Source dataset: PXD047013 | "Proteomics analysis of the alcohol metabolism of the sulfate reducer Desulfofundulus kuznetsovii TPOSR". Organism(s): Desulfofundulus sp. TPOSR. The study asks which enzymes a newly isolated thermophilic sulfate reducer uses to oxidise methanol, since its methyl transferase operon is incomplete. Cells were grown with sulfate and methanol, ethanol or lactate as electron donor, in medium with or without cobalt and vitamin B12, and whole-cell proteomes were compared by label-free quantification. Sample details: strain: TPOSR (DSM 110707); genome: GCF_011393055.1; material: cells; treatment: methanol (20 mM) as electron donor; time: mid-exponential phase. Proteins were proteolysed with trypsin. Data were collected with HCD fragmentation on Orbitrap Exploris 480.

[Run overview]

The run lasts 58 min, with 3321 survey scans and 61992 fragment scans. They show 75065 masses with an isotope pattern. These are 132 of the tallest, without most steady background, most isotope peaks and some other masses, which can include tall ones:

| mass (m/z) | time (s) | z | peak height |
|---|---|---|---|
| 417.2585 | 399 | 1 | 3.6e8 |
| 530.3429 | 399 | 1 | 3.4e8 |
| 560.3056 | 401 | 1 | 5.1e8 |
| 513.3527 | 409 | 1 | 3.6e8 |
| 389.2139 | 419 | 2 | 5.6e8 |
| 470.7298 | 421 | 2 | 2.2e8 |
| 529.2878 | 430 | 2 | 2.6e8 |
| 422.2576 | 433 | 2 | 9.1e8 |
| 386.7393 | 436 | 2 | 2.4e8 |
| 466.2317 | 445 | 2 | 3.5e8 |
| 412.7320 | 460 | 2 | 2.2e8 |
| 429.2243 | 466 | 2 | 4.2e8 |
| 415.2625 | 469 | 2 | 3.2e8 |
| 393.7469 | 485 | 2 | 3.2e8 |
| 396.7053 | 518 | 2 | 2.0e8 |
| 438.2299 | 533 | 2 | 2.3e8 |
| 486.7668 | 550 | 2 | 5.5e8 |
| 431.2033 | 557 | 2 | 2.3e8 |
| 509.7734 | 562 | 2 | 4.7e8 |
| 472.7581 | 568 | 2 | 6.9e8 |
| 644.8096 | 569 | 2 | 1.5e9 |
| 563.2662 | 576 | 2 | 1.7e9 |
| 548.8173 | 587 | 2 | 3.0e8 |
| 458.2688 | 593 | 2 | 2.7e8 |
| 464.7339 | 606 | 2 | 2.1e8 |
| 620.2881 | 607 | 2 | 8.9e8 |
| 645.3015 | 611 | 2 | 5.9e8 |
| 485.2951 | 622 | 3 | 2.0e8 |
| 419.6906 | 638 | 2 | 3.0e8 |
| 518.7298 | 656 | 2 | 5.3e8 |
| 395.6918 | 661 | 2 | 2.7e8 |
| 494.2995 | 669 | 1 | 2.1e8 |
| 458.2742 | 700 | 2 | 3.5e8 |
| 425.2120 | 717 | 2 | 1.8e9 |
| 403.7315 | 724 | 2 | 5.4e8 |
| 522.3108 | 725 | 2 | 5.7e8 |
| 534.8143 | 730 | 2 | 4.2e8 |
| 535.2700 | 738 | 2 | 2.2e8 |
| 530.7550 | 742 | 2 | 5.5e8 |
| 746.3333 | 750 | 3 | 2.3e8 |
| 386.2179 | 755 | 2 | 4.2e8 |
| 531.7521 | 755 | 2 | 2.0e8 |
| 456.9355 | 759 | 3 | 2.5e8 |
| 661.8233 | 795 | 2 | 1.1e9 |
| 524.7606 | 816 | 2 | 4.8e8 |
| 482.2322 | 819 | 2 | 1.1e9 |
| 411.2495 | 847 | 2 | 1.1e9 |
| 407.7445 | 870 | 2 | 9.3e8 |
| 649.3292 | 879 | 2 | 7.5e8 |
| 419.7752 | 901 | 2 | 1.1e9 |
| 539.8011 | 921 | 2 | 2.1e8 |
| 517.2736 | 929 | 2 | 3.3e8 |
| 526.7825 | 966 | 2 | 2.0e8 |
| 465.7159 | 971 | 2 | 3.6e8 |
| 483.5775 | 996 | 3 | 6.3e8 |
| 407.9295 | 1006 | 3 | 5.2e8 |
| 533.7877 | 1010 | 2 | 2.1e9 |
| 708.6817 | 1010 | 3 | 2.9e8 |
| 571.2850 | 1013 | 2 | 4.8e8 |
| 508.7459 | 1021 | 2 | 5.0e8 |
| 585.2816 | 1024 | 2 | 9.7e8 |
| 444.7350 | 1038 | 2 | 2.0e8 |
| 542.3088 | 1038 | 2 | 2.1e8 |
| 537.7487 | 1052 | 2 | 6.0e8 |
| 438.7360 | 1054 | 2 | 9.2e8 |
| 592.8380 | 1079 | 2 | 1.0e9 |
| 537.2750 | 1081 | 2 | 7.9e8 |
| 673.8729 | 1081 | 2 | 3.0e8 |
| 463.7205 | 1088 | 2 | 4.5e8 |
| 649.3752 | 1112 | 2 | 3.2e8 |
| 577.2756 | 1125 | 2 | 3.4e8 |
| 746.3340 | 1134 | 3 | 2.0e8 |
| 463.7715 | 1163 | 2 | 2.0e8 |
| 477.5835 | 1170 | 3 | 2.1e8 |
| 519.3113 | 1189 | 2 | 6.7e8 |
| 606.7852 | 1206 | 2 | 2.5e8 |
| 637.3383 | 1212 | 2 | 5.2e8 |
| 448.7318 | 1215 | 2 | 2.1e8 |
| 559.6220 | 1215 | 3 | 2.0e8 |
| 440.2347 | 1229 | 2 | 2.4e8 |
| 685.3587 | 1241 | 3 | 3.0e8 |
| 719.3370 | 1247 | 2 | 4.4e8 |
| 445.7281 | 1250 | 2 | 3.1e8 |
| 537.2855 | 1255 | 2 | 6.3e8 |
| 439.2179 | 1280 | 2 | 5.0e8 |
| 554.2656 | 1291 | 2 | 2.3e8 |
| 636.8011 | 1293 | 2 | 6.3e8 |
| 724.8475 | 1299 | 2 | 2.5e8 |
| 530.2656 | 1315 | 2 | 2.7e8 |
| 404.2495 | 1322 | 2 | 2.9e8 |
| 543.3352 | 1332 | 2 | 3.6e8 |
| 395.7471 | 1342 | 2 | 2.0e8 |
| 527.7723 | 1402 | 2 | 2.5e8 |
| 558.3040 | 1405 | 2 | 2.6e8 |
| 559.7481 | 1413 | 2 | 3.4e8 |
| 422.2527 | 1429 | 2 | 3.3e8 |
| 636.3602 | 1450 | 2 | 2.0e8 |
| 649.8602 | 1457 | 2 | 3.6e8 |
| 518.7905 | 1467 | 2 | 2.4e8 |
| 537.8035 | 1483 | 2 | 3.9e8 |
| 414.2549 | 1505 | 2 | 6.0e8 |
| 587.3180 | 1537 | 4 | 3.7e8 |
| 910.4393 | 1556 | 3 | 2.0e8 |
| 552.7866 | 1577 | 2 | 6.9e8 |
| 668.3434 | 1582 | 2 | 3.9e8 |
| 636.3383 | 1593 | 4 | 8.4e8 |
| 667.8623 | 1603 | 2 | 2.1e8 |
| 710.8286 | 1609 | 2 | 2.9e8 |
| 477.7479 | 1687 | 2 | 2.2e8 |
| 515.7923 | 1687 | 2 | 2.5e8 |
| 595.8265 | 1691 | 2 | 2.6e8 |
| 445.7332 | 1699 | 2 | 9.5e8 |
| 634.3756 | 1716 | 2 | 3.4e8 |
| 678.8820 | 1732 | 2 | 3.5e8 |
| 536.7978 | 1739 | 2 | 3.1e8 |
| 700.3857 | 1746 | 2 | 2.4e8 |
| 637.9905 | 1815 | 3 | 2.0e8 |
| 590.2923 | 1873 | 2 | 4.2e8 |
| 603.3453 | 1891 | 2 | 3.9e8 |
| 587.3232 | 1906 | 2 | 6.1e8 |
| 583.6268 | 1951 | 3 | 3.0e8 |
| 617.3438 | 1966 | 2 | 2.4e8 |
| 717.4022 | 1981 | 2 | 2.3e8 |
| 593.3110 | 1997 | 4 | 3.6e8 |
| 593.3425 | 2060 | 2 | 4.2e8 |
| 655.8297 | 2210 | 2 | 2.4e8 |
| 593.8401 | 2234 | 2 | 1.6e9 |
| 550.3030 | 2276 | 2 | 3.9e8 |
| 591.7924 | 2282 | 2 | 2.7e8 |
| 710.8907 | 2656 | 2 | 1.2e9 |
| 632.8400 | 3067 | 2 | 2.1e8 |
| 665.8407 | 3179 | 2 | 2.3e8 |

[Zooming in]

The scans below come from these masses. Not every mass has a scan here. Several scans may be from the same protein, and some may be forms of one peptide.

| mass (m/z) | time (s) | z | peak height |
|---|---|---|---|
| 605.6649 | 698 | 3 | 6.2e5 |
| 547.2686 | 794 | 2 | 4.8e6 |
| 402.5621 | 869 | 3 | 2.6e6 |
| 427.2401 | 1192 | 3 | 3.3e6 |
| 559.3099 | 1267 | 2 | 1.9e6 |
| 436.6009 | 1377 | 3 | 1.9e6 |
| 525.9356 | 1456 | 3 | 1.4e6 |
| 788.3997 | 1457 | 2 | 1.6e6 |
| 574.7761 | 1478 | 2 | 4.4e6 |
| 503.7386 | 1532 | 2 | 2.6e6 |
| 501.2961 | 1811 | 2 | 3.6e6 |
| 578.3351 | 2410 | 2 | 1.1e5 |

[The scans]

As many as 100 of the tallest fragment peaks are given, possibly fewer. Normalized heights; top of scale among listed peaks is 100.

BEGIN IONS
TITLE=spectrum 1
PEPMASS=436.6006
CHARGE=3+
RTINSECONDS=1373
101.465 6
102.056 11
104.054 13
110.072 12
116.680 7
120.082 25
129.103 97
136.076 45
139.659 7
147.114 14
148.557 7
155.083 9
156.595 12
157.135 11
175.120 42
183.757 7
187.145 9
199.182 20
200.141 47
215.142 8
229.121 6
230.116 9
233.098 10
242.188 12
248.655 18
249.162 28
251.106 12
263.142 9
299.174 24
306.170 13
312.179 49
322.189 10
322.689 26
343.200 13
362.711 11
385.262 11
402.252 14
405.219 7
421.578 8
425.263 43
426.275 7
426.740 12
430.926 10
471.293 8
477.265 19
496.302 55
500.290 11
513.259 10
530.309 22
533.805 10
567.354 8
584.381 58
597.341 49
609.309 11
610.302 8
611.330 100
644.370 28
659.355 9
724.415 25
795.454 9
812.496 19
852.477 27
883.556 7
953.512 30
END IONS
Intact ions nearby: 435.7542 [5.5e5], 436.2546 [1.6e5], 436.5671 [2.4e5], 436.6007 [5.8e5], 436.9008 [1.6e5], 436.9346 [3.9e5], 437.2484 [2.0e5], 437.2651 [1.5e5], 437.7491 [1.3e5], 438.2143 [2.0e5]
Peak annotations:
175.120 → y1 +R
312.179 → y2 +H
156.595 → y2++
425.263 → y3 +L
496.302 → y4 +A
248.655 → y4++
611.330 → y5 +D
306.170 → y5++
724.415 → y6 +L
362.711 → y6++
795.454 → y7 +A
852.477 → y8 +G
426.740 → y8++
477.265 → y9++ +T
533.805 → y10++ +L
242.188 → b2 +KL
584.381 → b6
812.496 → b8 +LD
567.354 → b6-NH3
430.926 → prec-NH3+++
187.145 → internal LT-CO
215.142 → internal LT
229.121 → internal LD
230.116 → internal TGA
322.189 → internal ALH
343.200 → internal LTGA
110.072 → immonium H
Call: KLLTGALDALHR, 99%

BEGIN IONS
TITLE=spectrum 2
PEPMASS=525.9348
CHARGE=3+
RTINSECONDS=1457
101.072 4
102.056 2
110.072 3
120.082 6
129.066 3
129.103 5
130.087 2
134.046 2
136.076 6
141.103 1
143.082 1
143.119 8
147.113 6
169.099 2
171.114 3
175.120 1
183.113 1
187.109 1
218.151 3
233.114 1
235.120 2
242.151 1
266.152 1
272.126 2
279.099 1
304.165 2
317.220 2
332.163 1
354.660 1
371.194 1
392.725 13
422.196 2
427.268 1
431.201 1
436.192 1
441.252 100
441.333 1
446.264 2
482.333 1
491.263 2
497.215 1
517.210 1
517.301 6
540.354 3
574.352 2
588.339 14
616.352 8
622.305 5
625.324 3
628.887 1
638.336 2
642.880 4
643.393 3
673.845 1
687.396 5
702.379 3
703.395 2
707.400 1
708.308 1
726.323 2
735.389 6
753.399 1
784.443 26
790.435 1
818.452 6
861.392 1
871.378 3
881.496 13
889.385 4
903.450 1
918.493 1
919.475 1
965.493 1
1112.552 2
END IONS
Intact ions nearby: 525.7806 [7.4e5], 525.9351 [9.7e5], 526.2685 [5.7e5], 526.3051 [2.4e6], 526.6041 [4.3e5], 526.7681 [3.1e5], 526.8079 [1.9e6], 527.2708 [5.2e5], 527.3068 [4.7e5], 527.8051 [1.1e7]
Peak annotations:
147.113 → y1 +K
218.151 → y2 +A
317.220 → y3 +V
446.264 → y4 +E
517.301 → y5 +A
588.339 → y6 +A
965.493 → y9 +DYV
625.324 → y11++ +HF
673.845 → y12++ +P
129.066 → b2 +GA
726.323 → b7
889.385 → b8 +Y
129.103 → y1-H2O
130.087 → y1-NH3
708.308 → b7-H2O
354.660 → b7-H2O++
871.378 → b8-H2O
436.192 → b8-H2O++
101.072 → a2
861.392 → a8
242.151 → internal VAA
272.126 → internal AAE
371.194 → internal VAAE
497.215 → internal PHFD
102.056 → immonium E
110.072 → immonium H
120.082 → immonium F
136.076 → immonium Y
Call: GATPHFDYVAAEVAK, 99%

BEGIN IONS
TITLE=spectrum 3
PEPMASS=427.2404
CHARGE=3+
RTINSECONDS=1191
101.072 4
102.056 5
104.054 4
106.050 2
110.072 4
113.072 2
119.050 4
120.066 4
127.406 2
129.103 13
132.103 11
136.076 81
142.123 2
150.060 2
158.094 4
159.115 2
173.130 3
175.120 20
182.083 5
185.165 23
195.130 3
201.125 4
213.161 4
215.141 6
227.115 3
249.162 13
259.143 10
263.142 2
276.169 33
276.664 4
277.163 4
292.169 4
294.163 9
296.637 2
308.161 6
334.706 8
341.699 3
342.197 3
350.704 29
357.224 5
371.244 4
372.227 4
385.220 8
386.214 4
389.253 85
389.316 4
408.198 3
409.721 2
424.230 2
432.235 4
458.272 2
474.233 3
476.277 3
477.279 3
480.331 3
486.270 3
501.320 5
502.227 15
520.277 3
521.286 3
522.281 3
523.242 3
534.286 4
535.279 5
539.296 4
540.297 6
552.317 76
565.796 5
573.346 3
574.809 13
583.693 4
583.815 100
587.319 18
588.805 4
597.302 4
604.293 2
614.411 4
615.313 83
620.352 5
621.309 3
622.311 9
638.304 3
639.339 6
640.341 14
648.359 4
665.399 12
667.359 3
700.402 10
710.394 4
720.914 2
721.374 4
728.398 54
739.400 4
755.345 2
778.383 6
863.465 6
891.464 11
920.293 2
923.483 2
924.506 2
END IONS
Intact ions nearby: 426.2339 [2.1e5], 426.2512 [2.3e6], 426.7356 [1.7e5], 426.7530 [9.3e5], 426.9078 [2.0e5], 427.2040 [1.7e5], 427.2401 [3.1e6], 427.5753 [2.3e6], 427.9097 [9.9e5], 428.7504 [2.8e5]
Peak annotations:
175.120 → y1 +R
276.169 → y2 +T
389.253 → y3 +L
195.130 → y3++
552.317 → y4 +Y
276.664 → y4++
665.399 → y5 +L
923.483 → y7 +EE
540.297 → y8++ +R
583.815 → y9++ +S
201.125 → b2 +LS
357.224 → b3 +R
486.270 → b4 +E
615.313 → b5 +E
308.161 → b5++
728.398 → b6 +L
891.464 → b7 +Y
158.094 → y1-NH3
259.143 → y2-NH3
371.244 → y3-H2O
372.227 → y3-NH3
574.809 → y9-H2O++
597.302 → b5-H2O
710.394 → b6-H2O
173.130 → a2
458.272 → a4
587.319 → a5
700.402 → a6
863.465 → a7
215.141 → internal LT
502.227 → internal SREE
102.056 → immonium E
136.076 → immonium Y
Call: LSREELYLTR, 99%

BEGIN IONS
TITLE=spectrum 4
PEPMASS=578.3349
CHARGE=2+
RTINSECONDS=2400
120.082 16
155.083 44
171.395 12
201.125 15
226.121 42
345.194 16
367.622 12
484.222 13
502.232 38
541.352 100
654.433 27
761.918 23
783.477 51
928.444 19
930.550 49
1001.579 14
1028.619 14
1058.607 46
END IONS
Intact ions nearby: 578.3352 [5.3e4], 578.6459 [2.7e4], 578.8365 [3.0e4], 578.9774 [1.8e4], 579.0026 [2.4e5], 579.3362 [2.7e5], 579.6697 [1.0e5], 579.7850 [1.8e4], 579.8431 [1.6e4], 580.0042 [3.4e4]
Peak annotations:
541.352 → y5
654.433 → y6 +I
783.477 → y7 +E
930.550 → y8 +F
1001.579 → y9 +A
1058.607 → y10 +G
155.083 → b2 +PG
226.121 → b3 +A
502.232 → b5 +FE
484.222 → b5-H2O
120.082 → immonium F
Call: PGAFEIPVVAR, 99%

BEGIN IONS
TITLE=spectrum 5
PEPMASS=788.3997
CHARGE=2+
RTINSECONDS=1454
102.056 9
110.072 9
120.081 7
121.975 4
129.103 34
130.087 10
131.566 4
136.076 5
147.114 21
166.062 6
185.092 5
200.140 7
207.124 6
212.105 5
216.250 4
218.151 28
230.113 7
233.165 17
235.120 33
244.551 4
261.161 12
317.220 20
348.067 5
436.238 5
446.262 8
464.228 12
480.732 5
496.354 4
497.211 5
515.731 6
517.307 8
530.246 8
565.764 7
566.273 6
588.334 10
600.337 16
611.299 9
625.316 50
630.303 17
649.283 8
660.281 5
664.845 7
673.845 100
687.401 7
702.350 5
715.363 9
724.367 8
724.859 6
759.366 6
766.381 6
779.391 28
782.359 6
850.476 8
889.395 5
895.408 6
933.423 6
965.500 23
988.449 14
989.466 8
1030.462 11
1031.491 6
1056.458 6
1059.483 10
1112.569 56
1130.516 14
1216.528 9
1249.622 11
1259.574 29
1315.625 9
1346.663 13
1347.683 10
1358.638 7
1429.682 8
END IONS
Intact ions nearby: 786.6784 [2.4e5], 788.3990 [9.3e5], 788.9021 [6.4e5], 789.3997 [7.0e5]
Same neutral mass as scan 2, in a different charge state and at about the same time. Shared peaks include that scan's y2, y3, y4, y5, y6, y9, y11++ and y12++.
Peak annotations:
147.114 → y1 +K
218.151 → y2 +A
317.220 → y3 +V
446.262 → y4 +E
517.307 → y5 +A
588.334 → y6 +A
687.401 → y7 +V
850.476 → y8 +Y
965.500 → y9 +D
1112.569 → y10 +F
1249.622 → y11 +H
625.316 → y11++
1346.663 → y12 +P
673.845 → y12++
724.367 → y13++ +T
230.113 → b3 +GAT
464.228 → b5 +PH
611.299 → b6 +F
889.395 → b8 +DY
988.449 → b9 +V
1059.483 → b10 +A
530.246 → b10++
1130.516 → b11 +A
565.764 → b11++
1259.574 → b12 +E
1358.638 → b13 +V
1429.682 → b14 +A
129.103 → y1-H2O
130.087 → y1-NH3
200.140 → y2-H2O
664.845 → y12-H2O++
715.363 → y13-H2O++
212.105 → b3-H2O
1031.491 → a10
779.391 → prec-H2O++
207.124 → internal PH-CO
235.120 → internal PH
660.281 → internal PHFDY
102.056 → immonium E
110.072 → immonium H
120.081 → immonium F
136.076 → immonium Y
Call: GATPHFDYVAAEVAK, 99%

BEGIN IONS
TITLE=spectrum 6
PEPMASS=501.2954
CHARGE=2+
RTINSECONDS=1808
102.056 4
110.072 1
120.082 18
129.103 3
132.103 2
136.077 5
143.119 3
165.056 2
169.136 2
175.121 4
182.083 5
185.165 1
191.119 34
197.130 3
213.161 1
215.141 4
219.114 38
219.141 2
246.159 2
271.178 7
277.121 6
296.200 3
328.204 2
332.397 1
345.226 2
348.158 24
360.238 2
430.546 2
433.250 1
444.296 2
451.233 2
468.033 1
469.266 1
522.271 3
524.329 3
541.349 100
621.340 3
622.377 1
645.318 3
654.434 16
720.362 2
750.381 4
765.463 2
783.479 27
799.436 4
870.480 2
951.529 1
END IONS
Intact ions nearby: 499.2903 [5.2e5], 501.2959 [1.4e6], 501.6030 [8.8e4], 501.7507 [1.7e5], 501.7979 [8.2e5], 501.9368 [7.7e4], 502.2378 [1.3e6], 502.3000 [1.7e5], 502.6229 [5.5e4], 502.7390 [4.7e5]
Compared with scan 4, the neutral mass is about 154.08 Da lighter. The peaks in common include scan 4's y5, y6 and y7. Moved by the same mass: that scan's b5 to 348.158 (b3 here).
Peak annotations:
175.121 → y1 +R
246.159 → y2 +A
345.226 → y3 +V
444.296 → y4 +V
541.349 → y5 +P
271.178 → y5++
654.434 → y6 +I
783.479 → y7 +E
219.114 → b2 +AF
348.158 → b3 +E
328.204 → y3-NH3
765.463 → y7-H2O
191.119 → a2
169.136 → internal PV-CO
197.130 → internal PV
277.121 → internal FE
296.200 → internal PVV
102.056 → immonium E
120.082 → immonium F
Call: AFEIPVVAR, 99%

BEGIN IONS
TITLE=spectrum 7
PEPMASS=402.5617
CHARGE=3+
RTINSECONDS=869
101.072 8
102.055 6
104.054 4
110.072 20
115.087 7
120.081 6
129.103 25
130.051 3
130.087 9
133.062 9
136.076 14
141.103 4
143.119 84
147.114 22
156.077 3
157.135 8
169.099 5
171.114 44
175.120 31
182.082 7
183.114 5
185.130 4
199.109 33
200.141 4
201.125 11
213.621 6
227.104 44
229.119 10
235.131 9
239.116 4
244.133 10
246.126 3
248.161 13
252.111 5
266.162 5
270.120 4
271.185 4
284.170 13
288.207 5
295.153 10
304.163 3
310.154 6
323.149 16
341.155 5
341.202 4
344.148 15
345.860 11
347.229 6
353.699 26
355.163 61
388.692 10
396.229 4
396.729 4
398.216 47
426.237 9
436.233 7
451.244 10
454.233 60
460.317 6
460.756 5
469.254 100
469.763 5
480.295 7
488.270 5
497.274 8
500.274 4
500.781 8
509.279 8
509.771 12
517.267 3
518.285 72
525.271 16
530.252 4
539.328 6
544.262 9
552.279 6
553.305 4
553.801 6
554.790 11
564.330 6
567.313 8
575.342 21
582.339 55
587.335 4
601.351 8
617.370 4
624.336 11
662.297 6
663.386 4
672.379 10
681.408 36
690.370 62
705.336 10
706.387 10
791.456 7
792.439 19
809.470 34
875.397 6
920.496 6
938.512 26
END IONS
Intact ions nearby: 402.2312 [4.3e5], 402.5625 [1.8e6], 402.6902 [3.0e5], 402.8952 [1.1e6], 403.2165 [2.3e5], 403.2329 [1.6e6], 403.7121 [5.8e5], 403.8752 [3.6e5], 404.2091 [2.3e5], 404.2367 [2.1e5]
Peak annotations:
147.114 → y1 +K
284.170 → y2 +H
398.216 → y4 +GG
469.254 → y5 +A
235.131 → y5++
582.339 → y6 +L
681.408 → y7 +V
341.202 → y7++
809.470 → y8 +Q
938.512 → y9 +E
469.763 → y9++
518.285 → y10++ +P
345.860 → y10+++
553.801 → y11++ +A
171.114 → b2 +VA
525.271 → b5 +PEQ
624.336 → b6 +V
129.103 → y1-H2O
130.087 → y1-NH3
266.162 → y2-H2O
792.439 → y8-NH3
396.729 → y8-NH3++
920.496 → y9-H2O
460.756 → y9-H2O++
509.279 → y10-H2O++
509.771 → y10-NH3++
143.119 → a2
497.274 → a5
141.103 → internal AP-CO
157.135 → internal LA-CO
169.099 → internal AP
185.130 → internal LA
199.109 → internal PE-CO
227.104 → internal PE
252.111 → internal GGH
323.149 → internal AGGH
355.163 → internal PEQ
454.233 → internal PEQV
567.313 → internal PEQVL
101.072 → immonium Q
102.055 → immonium E
110.072 → immonium H
Call: VAPEQVLAGGHK, 99%

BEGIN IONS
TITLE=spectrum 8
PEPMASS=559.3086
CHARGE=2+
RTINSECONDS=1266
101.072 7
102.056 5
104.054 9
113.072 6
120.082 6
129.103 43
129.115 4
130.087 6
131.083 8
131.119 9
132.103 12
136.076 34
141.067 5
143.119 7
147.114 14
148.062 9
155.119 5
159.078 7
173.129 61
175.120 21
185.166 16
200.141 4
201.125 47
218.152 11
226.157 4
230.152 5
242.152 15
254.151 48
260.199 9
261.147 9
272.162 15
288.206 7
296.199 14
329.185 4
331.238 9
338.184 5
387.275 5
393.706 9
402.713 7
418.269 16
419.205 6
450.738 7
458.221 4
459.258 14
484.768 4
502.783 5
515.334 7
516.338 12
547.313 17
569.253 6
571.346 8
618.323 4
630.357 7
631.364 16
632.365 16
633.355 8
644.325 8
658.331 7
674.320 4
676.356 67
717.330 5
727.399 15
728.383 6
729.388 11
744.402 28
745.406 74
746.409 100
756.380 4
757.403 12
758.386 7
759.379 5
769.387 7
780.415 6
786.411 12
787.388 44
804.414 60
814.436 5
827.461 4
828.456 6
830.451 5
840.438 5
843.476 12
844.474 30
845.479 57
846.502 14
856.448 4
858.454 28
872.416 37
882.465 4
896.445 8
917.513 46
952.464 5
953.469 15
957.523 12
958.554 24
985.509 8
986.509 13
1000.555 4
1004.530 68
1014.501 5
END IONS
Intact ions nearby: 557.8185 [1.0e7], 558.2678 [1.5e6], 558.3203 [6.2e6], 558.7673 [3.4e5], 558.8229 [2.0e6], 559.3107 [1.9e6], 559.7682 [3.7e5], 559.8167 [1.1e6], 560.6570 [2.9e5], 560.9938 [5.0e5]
Peak annotations:
147.114 → y1 +K
218.152 → y2 +A
331.238 → y3 +L
418.269 → y4 +S
547.313 → y5 +E
676.356 → y6 +E
804.414 → y7 +Q
402.713 → y7++
459.258 → y8++ +L
1004.530 → y9 +S
201.125 → b2 +LS
787.388 → b7
129.103 → y1-H2O
130.087 → y1-NH3
200.141 → y2-H2O
786.411 → y7-H2O
393.706 → y7-H2O++
450.738 → y8-NH3++
296.199 → b3-H2O
882.465 → b8-H2O
173.129 → a2
329.185 → internal SLQ
101.072 → immonium Q
102.056 → immonium E
Call: LSLQEESLAK, 90%
Likely co-fragmented peptide: GTLVNDQVLR [z=2] - b2 159.078, y1 175.120, b3 272.162, y2 288.206, y3 387.275, y4 515.334, y5 630.357, y6 744.402, y7 843.476

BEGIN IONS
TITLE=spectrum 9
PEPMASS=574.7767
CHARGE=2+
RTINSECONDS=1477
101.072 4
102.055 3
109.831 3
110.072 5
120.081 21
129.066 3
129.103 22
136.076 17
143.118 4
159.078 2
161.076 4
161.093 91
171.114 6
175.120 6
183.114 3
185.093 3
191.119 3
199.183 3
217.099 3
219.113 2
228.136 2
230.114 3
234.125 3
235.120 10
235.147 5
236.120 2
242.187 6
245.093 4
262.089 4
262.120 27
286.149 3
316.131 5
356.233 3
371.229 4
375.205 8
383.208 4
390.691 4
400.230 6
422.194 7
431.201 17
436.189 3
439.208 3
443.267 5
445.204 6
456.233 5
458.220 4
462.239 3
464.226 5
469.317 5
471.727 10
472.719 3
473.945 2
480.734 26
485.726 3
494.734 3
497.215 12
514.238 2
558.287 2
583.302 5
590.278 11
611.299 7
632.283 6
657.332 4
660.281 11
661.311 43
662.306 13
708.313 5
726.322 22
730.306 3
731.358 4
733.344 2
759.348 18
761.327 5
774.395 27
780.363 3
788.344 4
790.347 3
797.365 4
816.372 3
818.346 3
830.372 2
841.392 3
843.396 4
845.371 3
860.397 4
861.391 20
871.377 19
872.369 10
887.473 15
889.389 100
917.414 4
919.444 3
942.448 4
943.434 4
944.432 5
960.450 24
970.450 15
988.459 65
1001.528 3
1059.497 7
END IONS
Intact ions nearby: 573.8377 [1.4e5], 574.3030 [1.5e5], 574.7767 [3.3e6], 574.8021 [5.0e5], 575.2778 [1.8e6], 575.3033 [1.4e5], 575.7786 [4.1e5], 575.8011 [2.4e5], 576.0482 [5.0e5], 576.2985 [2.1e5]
Compared with scan 2, this peptide measures about 427.24 Da lighter. Shared peaks include that scan's b2, b7 and b8. Shifted by that mass: that scan's y6 to 161.093 (y2 here).
Peak annotations:
161.093 → y2 +AA
919.444 → y8
129.066 → b2 +GA
230.114 → b3 +T
464.226 → b5 +PH
611.299 → b6 +F
726.322 → b7 +D
889.389 → b8 +Y
445.204 → b8++
988.459 → b9 +V
494.734 → b9++
1059.497 → b10 +A
708.313 → b7-H2O
871.377 → b8-H2O
436.189 → b8-H2O++
970.450 → b9-H2O
485.726 → b9-H2O++
101.072 → a2
583.302 → a6
861.391 → a8
143.118 → internal VA-CO
171.114 → internal VA
235.120 → internal PH
497.215 → internal PHFD
660.281 → internal PHFDY
759.348 → internal PHFDYV
110.072 → immonium H
120.081 → immonium F
136.076 → immonium Y
Call: GATPHFDYVAA, 99%

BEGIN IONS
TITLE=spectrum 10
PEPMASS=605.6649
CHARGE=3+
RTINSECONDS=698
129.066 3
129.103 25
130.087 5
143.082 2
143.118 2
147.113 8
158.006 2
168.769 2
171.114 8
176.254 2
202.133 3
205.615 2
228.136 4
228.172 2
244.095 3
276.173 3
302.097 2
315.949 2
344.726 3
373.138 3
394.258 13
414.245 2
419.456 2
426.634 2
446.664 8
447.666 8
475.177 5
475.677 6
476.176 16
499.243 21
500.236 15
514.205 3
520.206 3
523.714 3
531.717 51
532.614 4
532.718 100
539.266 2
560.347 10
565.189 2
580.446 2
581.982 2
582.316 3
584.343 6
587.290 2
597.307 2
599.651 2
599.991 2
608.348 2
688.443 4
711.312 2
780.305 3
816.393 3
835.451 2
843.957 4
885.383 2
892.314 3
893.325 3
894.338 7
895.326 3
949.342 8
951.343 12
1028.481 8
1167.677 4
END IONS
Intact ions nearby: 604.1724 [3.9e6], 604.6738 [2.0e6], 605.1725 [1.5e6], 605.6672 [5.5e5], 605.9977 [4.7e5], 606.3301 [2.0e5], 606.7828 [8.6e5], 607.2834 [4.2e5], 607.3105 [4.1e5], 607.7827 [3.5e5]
Peak annotations:
147.113 → y1 +K
560.347 → y5
688.443 → y6 +K
344.726 → y6++
394.258 → y7++ +V
1167.677 → y11
584.343 → y11++
843.957 → y15++
581.982 → y16+++ +G
129.066 → b2 +AG
244.095 → b3 +D
373.138 → b4 +E
520.206 → b5 +F
816.393 → b8 +KPA
1028.481 → b10 +PD
129.103 → y1-H2O
130.087 → y1-NH3
835.451 → y15-NH3++
599.651 → prec-H2O+++
599.991 → prec-NH3+++
582.316 → y16+++ iso1
Call: AGDEFKPAPDVKGEVKK, 99%

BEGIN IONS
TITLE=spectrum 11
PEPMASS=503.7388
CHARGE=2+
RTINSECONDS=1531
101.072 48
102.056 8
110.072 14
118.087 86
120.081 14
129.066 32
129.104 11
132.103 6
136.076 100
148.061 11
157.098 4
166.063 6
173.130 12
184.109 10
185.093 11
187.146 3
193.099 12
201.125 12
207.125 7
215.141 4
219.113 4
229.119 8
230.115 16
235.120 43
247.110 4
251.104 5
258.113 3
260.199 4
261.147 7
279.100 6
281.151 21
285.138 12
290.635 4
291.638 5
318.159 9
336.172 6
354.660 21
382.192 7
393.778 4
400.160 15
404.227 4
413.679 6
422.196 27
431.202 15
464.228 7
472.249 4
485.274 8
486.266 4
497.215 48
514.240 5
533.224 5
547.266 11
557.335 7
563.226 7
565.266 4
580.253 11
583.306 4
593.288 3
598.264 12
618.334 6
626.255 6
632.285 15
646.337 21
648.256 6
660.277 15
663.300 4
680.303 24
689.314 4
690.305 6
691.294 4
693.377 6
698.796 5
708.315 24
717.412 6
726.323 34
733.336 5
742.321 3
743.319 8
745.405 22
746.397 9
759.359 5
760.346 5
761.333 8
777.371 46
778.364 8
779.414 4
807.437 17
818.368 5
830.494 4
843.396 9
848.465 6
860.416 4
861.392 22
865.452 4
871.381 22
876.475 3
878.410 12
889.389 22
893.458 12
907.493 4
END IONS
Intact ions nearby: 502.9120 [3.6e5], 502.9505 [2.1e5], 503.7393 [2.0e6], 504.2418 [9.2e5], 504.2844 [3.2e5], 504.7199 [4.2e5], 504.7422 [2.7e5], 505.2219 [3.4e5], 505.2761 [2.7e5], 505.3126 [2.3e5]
Against scan 9, this peptide measures about 142.08 Da lighter. Shared peaks include that scan's b2, b3, b5, b7 and b8.
Peak annotations:
118.087 → y1 +V
281.151 → y2 +Y
680.303 → y5 +HFD
878.410 → y7 +TP
129.066 → b2 +GA
230.115 → b3 +T
464.228 → b5 +PH
726.323 → b7 +FD
889.389 → b8 +Y
593.288 → b6-H2O
708.315 → b7-H2O
354.660 → b7-H2O++
871.381 → b8-H2O
101.072 → a2
861.392 → a8
207.125 → internal PH-CO
235.120 → internal PH
251.104 → internal DY-CO
279.100 → internal DY
285.138 → internal HF
382.192 → internal PHF
497.215 → internal PHFD
563.226 → internal HFDY
660.277 → internal PHFDY
110.072 → immonium H
120.081 → immonium F
136.076 → immonium Y
Call: GATPHFDYV, 98%

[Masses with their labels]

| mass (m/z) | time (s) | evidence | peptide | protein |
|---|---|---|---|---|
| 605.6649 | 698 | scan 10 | AGDEFKPAPDVKGEVKK | Copper amine oxidase N-terminal domain-containing protein (A0A1M6JYG9) |
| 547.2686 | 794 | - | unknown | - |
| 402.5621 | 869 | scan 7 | VAPEQVLAGGHK | Copper amine oxidase N-terminal domain-containing protein (A0A1M6JYG9) |
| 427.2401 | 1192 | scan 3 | LSREELYLTR | Copper amine oxidase N-terminal domain-containing protein (A0A1M6JYG9) |
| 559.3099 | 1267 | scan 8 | LSLQEESLAK | rqcH |
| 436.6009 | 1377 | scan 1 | KLLTGALDALHR | ribH |
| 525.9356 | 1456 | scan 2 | GATPHFDYVAAEVAK | ribH |
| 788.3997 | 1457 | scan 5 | GATPHFDYVAAEVAK | ribH |
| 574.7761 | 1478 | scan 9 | GATPHFDYVAA | ribH |
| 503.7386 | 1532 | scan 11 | GATPHFDYV | ribH |
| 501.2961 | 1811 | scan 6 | AFEIPVVAR | ribH |
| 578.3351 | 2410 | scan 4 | PGAFEIPVVAR | ribH |

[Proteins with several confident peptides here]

- Scans 1, 2, 4, 5, 6, 9 and 11: 6 peptides of 6,7-dimethyl-8-ribityllumazine synthase (ribH, A0A1M6KFX8, Desulfofundulus thermosubterraneus). These scans cover residues 30-41, 55-65 and 85-99 of its 155 residues.
- Scans 3, 7 and 10: 3 peptides of Copper amine oxidase N-terminal domain-containing protein (SAMN02745219_02739, A0A1M6JYG9, Desulfofundulus thermosubterraneus). These scans cover residues 101-117, 196-205 and 235-246 of its 354 residues.